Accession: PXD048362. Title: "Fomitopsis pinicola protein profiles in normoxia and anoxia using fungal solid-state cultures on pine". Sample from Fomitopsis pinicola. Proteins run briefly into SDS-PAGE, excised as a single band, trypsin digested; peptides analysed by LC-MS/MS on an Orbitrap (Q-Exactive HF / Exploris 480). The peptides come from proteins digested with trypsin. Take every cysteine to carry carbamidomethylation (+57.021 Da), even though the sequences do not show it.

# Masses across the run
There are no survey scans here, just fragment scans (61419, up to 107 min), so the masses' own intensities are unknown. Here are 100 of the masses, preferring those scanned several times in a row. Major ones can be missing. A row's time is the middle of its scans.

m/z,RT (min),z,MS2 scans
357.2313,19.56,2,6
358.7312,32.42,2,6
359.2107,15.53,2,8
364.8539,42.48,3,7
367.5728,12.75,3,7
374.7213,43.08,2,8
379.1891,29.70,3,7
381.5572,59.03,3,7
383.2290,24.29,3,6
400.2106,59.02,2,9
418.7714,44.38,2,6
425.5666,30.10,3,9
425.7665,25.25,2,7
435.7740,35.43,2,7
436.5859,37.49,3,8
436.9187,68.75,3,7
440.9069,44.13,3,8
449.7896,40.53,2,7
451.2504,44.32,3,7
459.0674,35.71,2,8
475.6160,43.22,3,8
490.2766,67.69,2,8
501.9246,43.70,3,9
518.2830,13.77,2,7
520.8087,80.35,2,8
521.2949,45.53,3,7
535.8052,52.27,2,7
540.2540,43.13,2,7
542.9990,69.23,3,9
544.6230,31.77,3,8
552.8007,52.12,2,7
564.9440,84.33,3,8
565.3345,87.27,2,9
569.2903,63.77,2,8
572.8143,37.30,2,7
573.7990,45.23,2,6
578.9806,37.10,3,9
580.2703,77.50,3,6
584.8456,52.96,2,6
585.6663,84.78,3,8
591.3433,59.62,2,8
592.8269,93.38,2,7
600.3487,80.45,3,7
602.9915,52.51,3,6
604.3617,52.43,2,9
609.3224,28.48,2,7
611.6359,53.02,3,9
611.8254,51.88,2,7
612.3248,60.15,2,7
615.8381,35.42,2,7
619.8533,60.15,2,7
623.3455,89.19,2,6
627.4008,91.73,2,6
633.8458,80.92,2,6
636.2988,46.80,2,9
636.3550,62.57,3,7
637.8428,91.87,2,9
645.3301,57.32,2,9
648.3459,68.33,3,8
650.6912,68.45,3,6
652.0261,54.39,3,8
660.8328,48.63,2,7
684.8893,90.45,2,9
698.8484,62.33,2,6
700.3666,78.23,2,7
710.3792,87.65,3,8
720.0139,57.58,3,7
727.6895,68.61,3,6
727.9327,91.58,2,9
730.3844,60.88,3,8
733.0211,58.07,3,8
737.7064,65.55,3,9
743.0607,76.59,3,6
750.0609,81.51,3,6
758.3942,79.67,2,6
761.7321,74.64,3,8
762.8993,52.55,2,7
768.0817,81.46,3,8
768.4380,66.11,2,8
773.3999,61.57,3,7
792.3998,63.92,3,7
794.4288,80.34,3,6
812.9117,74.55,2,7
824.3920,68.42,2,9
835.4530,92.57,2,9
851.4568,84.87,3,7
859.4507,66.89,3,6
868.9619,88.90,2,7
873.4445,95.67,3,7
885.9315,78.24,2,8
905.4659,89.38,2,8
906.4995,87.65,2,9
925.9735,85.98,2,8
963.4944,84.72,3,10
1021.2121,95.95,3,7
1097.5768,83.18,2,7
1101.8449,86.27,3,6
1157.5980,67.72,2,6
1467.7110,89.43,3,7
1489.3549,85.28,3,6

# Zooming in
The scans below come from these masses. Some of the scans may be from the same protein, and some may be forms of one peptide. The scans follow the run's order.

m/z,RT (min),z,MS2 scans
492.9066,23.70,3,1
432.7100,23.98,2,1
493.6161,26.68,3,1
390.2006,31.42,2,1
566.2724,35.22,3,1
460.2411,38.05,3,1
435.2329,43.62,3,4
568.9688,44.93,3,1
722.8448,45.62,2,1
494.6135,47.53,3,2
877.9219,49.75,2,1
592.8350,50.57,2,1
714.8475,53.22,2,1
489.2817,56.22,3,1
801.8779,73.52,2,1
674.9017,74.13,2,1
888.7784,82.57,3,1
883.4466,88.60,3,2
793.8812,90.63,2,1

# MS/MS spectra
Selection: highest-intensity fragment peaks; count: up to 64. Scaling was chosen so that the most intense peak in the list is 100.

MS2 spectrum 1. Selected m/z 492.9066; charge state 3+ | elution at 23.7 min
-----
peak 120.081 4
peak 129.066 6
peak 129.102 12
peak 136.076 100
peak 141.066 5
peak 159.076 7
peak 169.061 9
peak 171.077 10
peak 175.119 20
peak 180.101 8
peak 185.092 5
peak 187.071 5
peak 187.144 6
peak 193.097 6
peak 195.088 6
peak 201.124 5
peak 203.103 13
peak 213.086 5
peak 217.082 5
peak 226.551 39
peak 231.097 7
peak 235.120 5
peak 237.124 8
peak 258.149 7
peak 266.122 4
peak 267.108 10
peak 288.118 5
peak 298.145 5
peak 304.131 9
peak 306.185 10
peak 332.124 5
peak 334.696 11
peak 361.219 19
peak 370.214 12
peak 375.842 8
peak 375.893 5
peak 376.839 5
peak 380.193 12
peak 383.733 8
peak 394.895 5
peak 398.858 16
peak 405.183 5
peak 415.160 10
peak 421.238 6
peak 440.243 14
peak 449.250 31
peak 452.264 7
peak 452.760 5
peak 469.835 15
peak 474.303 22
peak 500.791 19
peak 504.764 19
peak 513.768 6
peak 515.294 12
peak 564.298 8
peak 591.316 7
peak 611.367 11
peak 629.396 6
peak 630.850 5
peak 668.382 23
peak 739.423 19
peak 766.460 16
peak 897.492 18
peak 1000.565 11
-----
Ion assignments: 175.119 y1 +R, 361.219 y3 +SV, 474.303 y4 +I, 611.367 y5 +H, 306.185 y5²⁺, 668.382 y6 +G, 334.696 y6²⁺, 739.423 y7 +A, 370.214 y7²⁺, 897.492 y9 +GT, 449.250 y9²⁺, 513.768 y10²⁺ +E, 564.298 y11²⁺ +T, 187.071 b2 +EG, 440.243 y9-H2O²⁺, 504.764 y10-H2O²⁺, 169.061 b2-H2O, 332.124 b3-H2O, 159.076 a2, 129.066 int AG, 195.088 int GH, 201.124 int IS, 203.103 int TE-CO, 213.086 int TE-H2O, 231.097 int TE, 266.122 int AGH, 288.118 int TEG, 136.076 imm Y
Best match: EGYTEGTAGHISVR (firm, 99%)

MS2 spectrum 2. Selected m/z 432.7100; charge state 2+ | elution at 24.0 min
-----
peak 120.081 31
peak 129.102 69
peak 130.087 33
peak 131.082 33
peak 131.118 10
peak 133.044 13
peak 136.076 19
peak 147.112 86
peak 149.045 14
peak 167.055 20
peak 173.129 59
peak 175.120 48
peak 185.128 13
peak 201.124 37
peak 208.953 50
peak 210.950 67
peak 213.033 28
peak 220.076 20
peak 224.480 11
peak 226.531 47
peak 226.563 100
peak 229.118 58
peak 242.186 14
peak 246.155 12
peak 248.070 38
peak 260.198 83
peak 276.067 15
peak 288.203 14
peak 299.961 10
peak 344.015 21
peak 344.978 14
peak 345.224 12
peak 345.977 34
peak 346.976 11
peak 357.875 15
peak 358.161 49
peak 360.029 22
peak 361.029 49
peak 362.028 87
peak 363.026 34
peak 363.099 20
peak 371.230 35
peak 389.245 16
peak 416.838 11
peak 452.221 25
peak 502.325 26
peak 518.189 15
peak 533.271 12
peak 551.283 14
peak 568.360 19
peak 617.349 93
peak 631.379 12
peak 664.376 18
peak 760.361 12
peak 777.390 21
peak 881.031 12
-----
Ion assignments: 147.112 y1 +K, 260.198 y2 +L, 389.245 y3 +E, 502.325 y4 +I, 617.349 y5 +D, 777.390 y6 +C, 248.070 b2 +SC, 363.099 b3 +D, 129.102 y1-H2O, 130.087 y1-NH3, 242.186 y2-H2O, 371.230 y3-H2O, 760.361 y6-NH3, 220.076 a2, 358.161 int DIE, 133.044 imm C(cam)
Best match: SCDIELK (firm, 99%)

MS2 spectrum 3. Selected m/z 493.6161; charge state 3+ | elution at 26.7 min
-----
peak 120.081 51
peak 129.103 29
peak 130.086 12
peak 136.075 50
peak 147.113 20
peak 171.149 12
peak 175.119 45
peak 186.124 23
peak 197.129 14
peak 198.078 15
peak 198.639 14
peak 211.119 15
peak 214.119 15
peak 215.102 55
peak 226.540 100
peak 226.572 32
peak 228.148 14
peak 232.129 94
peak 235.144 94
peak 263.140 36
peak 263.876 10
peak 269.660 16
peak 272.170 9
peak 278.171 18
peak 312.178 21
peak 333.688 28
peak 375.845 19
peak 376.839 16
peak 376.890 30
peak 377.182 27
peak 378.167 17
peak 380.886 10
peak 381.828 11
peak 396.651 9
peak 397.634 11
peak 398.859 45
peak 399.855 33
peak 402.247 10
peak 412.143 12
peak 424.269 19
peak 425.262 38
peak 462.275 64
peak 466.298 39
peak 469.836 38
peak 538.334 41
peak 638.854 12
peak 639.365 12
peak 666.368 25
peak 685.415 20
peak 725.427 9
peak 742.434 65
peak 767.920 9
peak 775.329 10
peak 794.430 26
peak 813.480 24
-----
Ion assignments: 175.119 y1 +R, 312.178 y2 +H, 425.262 y3 +I, 685.415 y5 +FL, 742.434 y6 +G, 813.480 y7 +A, 228.148 b2 +AR, 424.269 b4 +PV, 269.660 b5²⁺ +N, 666.368 b6 +Q, 333.688 b6²⁺, 794.430 b8 +AG, 211.119 b2-NH3, 120.081 imm F
Best match: ARPVNQAGFLIHR (firm, 99%)

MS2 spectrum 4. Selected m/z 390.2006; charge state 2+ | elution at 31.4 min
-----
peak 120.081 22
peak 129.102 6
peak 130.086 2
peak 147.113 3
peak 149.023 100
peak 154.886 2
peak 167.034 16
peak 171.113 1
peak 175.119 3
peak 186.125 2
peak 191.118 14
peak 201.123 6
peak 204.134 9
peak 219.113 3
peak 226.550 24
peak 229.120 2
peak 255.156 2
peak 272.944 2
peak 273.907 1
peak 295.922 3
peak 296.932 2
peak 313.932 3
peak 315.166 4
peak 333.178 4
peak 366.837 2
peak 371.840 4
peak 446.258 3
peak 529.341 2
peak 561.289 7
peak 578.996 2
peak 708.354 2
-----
Ion assignments: 147.113 y1 +K, 204.134 y2 +G, 333.178 y3 +E, 561.289 y5 +VE, 708.354 y6 +F, 219.113 b2 +AF, 129.102 y1-H2O, 130.086 y1-NH3, 186.125 y2-H2O, 315.166 y3-H2O, 191.118 a2, 120.081 imm F
Best match: AFVEEGK (firm, 99%)

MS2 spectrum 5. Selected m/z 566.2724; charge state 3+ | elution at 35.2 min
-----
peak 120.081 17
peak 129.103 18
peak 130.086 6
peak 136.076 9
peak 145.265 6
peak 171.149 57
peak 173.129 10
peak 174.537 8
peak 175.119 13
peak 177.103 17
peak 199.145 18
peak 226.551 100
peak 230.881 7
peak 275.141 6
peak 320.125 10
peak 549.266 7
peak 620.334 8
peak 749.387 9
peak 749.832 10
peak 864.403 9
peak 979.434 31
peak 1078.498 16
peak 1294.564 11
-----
Ion assignments: 175.119 y1 +R, 620.334 y5, 749.387 y6 +E, 864.403 y7 +D, 979.434 y8 +D, 1078.498 y9 +V, 1294.564 y11 +DT, 749.832 y13²⁺ +GF, 199.145 b2 +VV, 171.149 a2, 320.125 int GFD, 120.081 imm F
Best match: VVGFDTVDDESKTER (firm, 99%)

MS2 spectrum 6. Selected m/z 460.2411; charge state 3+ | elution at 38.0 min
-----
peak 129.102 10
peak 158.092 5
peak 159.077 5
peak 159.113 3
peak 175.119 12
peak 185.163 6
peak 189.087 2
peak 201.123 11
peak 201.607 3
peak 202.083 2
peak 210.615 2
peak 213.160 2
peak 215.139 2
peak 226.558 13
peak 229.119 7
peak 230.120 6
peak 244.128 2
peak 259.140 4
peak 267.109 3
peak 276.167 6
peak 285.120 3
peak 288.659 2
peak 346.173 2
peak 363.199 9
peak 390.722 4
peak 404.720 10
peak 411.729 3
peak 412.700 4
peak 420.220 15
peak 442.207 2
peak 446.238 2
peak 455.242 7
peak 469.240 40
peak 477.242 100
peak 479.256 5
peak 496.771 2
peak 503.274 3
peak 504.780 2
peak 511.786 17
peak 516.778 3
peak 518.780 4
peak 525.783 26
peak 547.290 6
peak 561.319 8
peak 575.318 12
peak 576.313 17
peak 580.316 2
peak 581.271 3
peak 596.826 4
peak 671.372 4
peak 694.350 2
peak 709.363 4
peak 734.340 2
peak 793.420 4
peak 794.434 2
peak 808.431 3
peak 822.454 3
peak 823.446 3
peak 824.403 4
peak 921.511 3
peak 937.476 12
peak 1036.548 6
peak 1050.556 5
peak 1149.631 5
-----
Ion assignments: 175.119 y1 +R, 921.511 y7, 1036.548 y8 +D, 518.780 y8²⁺, 547.290 y9²⁺ +G, 596.826 y10²⁺ +V, 158.092 y1-NH3, 709.363 b7-H2O, 159.077 a2
Best match: DAVGDRLYLSNR (good, 90%)

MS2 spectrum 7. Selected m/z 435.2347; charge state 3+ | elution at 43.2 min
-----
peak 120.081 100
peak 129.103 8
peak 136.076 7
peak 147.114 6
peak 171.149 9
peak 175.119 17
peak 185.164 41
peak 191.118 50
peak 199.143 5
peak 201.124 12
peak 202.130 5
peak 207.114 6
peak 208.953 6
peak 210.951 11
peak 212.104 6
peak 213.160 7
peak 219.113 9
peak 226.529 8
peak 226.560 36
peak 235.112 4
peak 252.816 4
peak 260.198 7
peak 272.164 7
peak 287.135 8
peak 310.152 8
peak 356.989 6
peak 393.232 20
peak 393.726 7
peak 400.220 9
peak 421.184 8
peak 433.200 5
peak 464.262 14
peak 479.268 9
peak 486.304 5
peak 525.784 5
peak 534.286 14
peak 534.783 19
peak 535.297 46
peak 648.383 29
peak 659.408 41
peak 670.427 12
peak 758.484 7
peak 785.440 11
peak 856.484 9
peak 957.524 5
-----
Ion assignments: 175.119 y1 +R, 464.262 y4 +AAF, 535.297 y5 +A, 648.383 y6 +L, 785.440 y7 +H, 856.484 y8 +A, 957.524 y9 +T, 479.268 y9²⁺, 219.113 b2 +AF, 534.286 y10-H2O²⁺, 534.783 y10-NH3²⁺, 191.118 a2, 310.152 int TAH, 120.081 imm F
Best match: AFQTAHLAAAFR (firm, 99%)

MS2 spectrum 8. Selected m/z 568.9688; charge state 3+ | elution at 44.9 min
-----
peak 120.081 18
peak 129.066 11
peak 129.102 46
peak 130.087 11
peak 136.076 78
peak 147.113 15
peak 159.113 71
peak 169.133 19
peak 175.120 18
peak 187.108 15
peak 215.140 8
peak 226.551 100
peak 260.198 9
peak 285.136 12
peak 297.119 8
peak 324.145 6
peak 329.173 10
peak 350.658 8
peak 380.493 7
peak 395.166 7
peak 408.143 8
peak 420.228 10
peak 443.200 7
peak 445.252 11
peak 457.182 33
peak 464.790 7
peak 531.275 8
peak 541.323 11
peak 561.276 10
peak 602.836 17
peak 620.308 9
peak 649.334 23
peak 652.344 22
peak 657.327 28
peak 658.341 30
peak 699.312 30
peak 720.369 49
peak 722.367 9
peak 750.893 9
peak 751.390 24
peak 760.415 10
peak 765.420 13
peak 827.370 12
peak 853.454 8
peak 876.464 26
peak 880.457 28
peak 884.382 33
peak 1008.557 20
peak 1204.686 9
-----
Ion assignments: 175.120 y1 +R, 652.344 y5, 765.420 y6 +L, 880.457 y7 +D, 1008.557 y8 +K, 1204.686 y10 +PV, 602.836 y10²⁺, 187.108 b2 +SV, 750.893 y13-H2O²⁺, 751.390 y13-NH3²⁺, 159.113 a2, 136.076 imm Y
Best match: SVQGEPVKDLSYLNR (firm, 99%)

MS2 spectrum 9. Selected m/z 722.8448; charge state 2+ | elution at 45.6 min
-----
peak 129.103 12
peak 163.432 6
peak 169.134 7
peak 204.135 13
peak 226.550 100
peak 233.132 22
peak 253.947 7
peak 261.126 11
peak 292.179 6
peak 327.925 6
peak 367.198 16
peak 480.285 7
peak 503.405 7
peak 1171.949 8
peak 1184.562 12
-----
Ion assignments: 204.135 y2 +GK, 367.198 y3 +Y, 480.285 y4 +L, 1184.562 y10, 261.126 b2 +M(ox)L, 129.103 y1-H2O, 233.132 a2
Best match: M(ox)LTQDSCILYGK (good, 90%)

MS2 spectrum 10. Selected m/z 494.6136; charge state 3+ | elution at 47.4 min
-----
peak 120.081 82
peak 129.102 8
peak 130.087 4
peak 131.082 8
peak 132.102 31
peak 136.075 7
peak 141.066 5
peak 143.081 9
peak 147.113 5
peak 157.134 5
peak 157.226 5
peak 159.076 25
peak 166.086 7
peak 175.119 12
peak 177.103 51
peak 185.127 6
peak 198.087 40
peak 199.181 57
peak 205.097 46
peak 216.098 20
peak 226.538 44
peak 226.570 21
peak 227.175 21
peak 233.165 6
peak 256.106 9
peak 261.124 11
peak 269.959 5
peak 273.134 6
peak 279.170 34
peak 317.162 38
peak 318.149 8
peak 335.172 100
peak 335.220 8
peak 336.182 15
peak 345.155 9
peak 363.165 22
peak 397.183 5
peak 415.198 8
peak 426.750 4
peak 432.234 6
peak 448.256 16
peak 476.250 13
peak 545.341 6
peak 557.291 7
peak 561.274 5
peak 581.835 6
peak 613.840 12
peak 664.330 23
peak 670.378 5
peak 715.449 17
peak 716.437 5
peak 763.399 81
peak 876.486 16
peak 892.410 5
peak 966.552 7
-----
Ion assignments: 175.119 y1 +R, 545.341 y5, 715.449 y7 +GL, 426.750 y8²⁺ +H, 966.552 y9 +N, 557.291 y10²⁺ +M(ox), 613.840 y11²⁺ +L, 670.378 y12²⁺ +I, 143.081 b2 +AA, 581.835 y11-CH4SO²⁺
Best match: AAILM(ox)NHGLLTVGR (good, 90%)
Probably co-isolated: IIVSEGPFK, charge 2, m/z 495.29; its peaks: 147.113 y1, 227.175 b2, 448.256 y4, 664.330 y6, 763.399 y7, 876.486 y8

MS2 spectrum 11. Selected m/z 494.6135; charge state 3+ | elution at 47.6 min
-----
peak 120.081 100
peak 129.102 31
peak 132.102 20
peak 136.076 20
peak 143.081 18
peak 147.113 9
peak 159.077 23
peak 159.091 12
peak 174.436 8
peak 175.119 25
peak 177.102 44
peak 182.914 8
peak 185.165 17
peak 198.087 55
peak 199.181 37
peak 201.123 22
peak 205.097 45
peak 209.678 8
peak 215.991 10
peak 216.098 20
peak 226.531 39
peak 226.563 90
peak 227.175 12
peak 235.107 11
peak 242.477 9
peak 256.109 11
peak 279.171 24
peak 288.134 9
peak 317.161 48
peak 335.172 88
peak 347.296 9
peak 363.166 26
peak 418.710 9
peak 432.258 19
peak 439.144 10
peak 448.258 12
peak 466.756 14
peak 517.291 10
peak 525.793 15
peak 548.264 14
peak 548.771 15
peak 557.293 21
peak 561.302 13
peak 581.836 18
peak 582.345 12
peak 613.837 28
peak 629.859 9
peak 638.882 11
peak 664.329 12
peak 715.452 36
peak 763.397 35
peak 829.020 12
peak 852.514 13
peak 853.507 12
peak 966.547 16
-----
Same precursor as scan 10 and at about the same time. The peaks in common include scan 10's b2, y1, y7, y9, y10²⁺ and y11²⁺.
Ion assignments: 175.119 y1 +R, 432.258 y4 +TVG, 715.452 y7 +GLL, 852.514 y8 +H, 966.547 y9 +N, 557.293 y10²⁺ +M(ox), 613.837 y11²⁺ +L, 143.081 b2 +AA, 525.793 b10²⁺, 581.836 y11-CH4SO²⁺
Best match: AAILM(ox)NHGLLTVGR (firm, 99%)

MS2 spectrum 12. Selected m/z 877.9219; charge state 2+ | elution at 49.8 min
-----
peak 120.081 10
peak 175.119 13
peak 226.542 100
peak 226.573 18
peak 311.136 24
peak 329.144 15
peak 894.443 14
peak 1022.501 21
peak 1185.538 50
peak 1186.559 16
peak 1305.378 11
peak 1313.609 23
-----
Ion assignments: 175.119 y1 +R, 894.443 y7, 1022.501 y8 +Q, 1185.538 y9 +Y, 1313.609 y10 +Q, 329.144 b3 +EAQ, 311.136 b3-H2O
Best match: EAQLQYQDEQAYIR (good, 90%)

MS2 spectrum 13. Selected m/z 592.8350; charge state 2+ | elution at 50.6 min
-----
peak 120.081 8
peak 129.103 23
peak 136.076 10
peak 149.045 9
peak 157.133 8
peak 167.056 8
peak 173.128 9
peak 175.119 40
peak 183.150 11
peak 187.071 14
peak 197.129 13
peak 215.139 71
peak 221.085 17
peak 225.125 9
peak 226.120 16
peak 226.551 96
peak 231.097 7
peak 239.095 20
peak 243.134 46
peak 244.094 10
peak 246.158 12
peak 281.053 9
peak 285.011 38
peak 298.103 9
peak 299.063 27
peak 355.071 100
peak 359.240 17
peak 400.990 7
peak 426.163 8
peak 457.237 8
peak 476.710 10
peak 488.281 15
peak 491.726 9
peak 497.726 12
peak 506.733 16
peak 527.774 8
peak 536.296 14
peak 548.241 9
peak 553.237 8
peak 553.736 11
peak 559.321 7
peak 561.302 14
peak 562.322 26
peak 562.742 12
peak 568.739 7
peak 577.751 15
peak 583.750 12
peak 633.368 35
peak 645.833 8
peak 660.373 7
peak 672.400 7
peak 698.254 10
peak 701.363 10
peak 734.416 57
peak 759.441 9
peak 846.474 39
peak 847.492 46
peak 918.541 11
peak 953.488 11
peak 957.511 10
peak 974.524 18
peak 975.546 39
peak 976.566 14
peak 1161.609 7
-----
Ion assignments: 175.119 y1 +R, 246.158 y2 +A, 359.240 y3 +L, 488.281 y4 +E, 559.321 y5 +A, 672.400 y6 +L, 759.441 y7 +S, 846.474 y8 +S, 974.524 y9 +Q, 536.296 y10²⁺ +P, 957.511 y9-NH3, 527.774 y10-NH3²⁺, 183.150 a2
Best match: LPQSSLAELAR (firm, 99%)

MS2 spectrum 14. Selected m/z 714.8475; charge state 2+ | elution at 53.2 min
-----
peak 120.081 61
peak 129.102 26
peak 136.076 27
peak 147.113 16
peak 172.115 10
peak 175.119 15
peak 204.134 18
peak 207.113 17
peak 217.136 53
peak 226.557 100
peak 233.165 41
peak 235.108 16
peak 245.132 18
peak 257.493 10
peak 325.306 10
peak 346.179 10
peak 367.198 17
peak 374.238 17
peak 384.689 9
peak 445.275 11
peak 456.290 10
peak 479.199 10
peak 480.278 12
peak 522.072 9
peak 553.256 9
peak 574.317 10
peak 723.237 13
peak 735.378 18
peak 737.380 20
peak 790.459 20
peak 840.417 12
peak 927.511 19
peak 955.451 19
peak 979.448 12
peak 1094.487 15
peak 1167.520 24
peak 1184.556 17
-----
Compared with scan 9, the neutral mass is about 15.99 Da lighter. The peaks in common include that scan's y2, y3, y4 and y10. Moved by the same mass: scan 9's b2 to 245.132.
Ion assignments: 147.113 y1 +K, 204.134 y2 +G, 367.198 y3 +Y, 480.278 y4 +L, 840.417 y7 +SCI, 955.451 y8 +D, 1184.556 y10 +TQ, 245.132 b2 +ML, 346.179 b3 +T, 129.102 y1-H2O, 1167.520 y10-NH3, 217.136 a2, 136.076 imm Y
Best match: MLTQDSCILYGK (firm, 99%)

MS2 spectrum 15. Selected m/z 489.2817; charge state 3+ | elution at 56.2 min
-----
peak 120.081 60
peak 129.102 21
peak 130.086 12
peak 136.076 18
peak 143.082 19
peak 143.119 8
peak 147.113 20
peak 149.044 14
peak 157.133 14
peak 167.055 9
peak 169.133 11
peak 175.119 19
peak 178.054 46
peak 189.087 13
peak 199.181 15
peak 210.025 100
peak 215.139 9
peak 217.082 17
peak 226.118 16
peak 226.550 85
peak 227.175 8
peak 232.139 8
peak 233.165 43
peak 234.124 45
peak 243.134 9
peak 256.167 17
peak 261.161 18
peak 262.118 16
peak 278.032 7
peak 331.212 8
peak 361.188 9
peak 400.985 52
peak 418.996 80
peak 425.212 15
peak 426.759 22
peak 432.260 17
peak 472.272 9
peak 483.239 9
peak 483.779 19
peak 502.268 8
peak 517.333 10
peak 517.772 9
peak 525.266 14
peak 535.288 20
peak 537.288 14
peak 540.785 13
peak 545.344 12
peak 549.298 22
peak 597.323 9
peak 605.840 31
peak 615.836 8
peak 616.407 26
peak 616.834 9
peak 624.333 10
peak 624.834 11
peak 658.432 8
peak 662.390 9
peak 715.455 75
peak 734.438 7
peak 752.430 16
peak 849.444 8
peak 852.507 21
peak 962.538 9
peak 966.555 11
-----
Compared with scan 11, this peptide measures about 16.00 Da lighter. Shared peaks include that scan's b2, y1, y4, y7, y8 and y9. Moved by the same mass, divided by the ion's charge: that scan's y10²⁺ to 549.298, y11²⁺ to 605.840.
Ion assignments: 175.119 y1 +R, 232.139 y2 +G, 331.212 y3 +V, 432.260 y4 +T, 545.344 y5 +L, 658.432 y6 +L, 715.455 y7 +G, 852.507 y8 +H, 426.759 y8²⁺, 966.555 y9 +N, 483.779 y9²⁺, 549.298 y10²⁺ +M, 605.840 y11²⁺ +L, 662.390 y12²⁺ +I, 143.082 b2 +AA, 256.167 b3 +I, 540.785 y10-NH3²⁺, 597.323 y11-NH3²⁺
Best match: AAILMNHGLLTVGR (firm, 99%)

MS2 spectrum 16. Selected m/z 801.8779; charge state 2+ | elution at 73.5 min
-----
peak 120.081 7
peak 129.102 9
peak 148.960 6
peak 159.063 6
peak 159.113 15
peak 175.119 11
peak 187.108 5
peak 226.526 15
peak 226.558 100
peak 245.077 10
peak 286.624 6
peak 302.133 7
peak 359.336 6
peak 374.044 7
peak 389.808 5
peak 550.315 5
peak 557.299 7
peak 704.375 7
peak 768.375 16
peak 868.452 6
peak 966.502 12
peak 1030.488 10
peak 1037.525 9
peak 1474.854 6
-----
Ion assignments: 175.119 y1 +R, 768.375 y6, 1030.488 y8 +YV, 187.108 b2 +SV, 302.133 b3 +D, 704.375 y6-CH4SO, 966.502 y8-CH4SO, 159.113 a2, 120.081 imm F
Best match: SVDEAAYVFGLM(ox)ER (good, 90%)

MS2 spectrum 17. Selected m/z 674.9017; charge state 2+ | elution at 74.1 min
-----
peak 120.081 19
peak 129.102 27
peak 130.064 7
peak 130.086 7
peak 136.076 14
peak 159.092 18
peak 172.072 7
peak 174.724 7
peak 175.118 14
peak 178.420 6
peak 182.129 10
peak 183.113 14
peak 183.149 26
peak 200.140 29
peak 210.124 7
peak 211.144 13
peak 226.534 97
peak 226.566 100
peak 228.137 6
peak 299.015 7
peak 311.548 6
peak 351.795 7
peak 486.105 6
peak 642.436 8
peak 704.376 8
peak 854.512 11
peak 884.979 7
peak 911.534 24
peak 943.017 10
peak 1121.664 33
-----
Ion assignments: 175.118 y1 +R, 642.436 y5, 854.512 y7 +PD, 911.534 y8 +G, 1121.664 y10 +PL, 228.137 b2 +QV, 210.124 b2-H2O, 200.140 a2
Best match: QVPLGPDQLLLR (good, 90%)

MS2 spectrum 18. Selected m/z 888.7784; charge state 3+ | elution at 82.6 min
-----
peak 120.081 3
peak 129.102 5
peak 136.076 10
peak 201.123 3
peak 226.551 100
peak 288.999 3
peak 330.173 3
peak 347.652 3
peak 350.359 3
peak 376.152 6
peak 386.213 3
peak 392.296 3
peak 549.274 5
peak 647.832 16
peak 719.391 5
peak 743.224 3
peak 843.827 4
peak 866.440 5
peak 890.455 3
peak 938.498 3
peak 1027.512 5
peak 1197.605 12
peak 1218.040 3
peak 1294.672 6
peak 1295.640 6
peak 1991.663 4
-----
Ion assignments: 386.213 y3 +PNR, 549.274 y4 +Y, 719.391 y6 +VA, 866.440 y7 +F, 1197.605 y10 +PYA, 1294.672 y11 +P, 647.832 y11²⁺, 376.152 b3 +DLM(ox), 201.123 a2, 120.081 imm F, 136.076 imm Y
Best match: DLM(ox)ATAKPYYISPPYAFVAYPNR (good, 90%)

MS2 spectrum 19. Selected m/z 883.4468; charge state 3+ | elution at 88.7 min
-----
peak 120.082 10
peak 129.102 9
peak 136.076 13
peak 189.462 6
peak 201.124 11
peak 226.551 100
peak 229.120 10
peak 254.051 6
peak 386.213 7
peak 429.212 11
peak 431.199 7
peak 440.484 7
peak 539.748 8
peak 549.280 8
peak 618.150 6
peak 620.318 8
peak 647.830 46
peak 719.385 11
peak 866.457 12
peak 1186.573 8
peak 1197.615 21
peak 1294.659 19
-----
Compared with scan 18, this peptide measures about 15.99 Da lighter. The peaks in common include scan 18's y3, y4, y6, y7, y10, y11 and y11²⁺.
Ion assignments: 386.213 y3 +PNR, 549.280 y4 +Y, 620.318 y5 +A, 719.385 y6 +V, 866.457 y7 +F, 1197.615 y10 +PYA, 1294.659 y11 +P, 647.830 y11²⁺, 229.120 b2 +DL, 431.199 b4 +MA, 201.124 a2, 429.212 int PPYA, 120.082 imm F, 136.076 imm Y
Best match: DLMATAKPYYISPPYAFVAYPNR (good, 90%)

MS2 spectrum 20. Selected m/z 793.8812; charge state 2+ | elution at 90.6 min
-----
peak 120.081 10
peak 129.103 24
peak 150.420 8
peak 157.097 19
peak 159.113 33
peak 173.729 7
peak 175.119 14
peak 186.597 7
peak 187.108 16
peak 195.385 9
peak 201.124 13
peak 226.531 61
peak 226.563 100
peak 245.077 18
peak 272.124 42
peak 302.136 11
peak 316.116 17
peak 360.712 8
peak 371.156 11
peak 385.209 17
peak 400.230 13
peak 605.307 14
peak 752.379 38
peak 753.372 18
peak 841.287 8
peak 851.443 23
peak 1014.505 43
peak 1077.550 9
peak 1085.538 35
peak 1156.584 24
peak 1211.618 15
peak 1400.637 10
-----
Compared with scan 16, this peptide measures about 15.99 Da lighter. Recurring here: scan 16's b2, b3 and y1. Moved by the same mass: that scan's y6 to 752.379, y8 to 1014.505.
Ion assignments: 175.119 y1 +R, 605.307 y5, 752.379 y6 +F, 851.443 y7 +V, 1014.505 y8 +Y, 1085.538 y9 +A, 1156.584 y10 +A, 1400.637 y12 +DE, 187.108 b2 +SV, 302.136 b3 +D, 159.113 a2, 272.124 int EAA, 316.116 int DEA, 120.081 imm F
Best match: SVDEAAYVFGLMER (firm, 99%)

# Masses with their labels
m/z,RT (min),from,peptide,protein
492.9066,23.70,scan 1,EGYTEGTAGHISVR,Class II aldolase/adducin N-terminal domain-containing protein (S8FCY2)
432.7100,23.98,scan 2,SCDIELK,Class II aldolase/adducin N-terminal domain-containing protein (S8FCY2)
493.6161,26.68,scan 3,ARPVNQAGFLIHR,Class II aldolase/adducin N-terminal domain-containing protein (S8FCY2)
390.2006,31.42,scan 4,AFVEEGK,"Saccharopine dehydrogenase [NADP(+), L-glutamate-forming] (A0A165LK28)"
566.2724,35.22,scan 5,VVGFDTVDDESKTER,AMP deaminase (S8DVA5)
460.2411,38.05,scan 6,DAVGDRLYLSNR,DUF1692-domain-containing protein (S8DIE0)
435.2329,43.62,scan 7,AFQTAHLAAAFR,Class II aldolase/adducin N-terminal domain-containing protein (S8FCY2)
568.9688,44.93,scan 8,SVQGEPVKDLSYLNR,Mitochondrial import inner membrane translocase subunit TIM50 (S8EGW2)
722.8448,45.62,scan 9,M(ox)LTQDSCILYGK,Class II aldolase/adducin N-terminal domain-containing protein (S8FCY2)
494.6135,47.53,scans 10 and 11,AAILM(ox)NHGLLTVGR,Class II aldolase/adducin N-terminal domain-containing protein (S8FCY2)
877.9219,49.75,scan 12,EAQLQYQDEQAYIR,Mitochondrial import inner membrane translocase subunit TIM50 (S8EGW2)
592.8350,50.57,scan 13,LPQSSLAELAR,AMP deaminase (S8DVA5)
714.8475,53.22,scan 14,MLTQDSCILYGK,Class II aldolase/adducin N-terminal domain-containing protein (S8FCY2)
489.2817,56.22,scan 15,AAILMNHGLLTVGR,Class II aldolase/adducin N-terminal domain-containing protein (S8FCY2)
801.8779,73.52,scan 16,SVDEAAYVFGLM(ox)ER,Class II aldolase/adducin N-terminal domain-containing protein (S8FCY2)
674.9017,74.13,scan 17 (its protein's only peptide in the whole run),QVPLGPDQLLLR,Phospholipid-transporting ATPase (S8E5U1) (rests on one peptide)
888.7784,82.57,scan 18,DLM(ox)ATAKPYYISPPYAFVAYPNR,"Saccharopine dehydrogenase [NADP(+), L-glutamate-forming] (A0A165LK28)"
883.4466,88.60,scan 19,DLMATAKPYYISPPYAFVAYPNR,"Saccharopine dehydrogenase [NADP(+), L-glutamate-forming] (A0A165LK28)"
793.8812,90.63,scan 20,SVDEAAYVFGLMER,Class II aldolase/adducin N-terminal domain-containing protein (S8FCY2)

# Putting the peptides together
- Scans 1, 2, 3, 7, 9, 10, 11, 14, 15, 16 and 20: 7 peptides of Class II aldolase/adducin N-terminal domain-containing protein (FOMPIDRAFT_128521, S8FCY2, Fomitopsis schrenkii). These scans cover residues 55-66, 71-84, 125-137, 169-180 and 210-244 of its 301 residues.
- Scans 4, 18 and 19: 2 peptides of Saccharopine dehydrogenase [NADP(+), L-glutamate-forming] (DAEQUDRAFT_678450, A0A165LK28, Daedalea quercina). These scans cover residues 282-288 and 503-525 of its 747 residues.
- Scans 5 and 13: 2 peptides of AMP deaminase (FOMPIDRAFT_1130263, S8DVA5, Fomitopsis schrenkii). These scans cover residues 551-565 and 718-728 of its 796 residues.
- Scans 8 and 12: 2 peptides of Mitochondrial import inner membrane translocase subunit TIM50 (FOMPIDRAFT_1022839, S8EGW2, Fomitopsis schrenkii). These scans cover residues 158-172 and 297-310 of its 376 residues.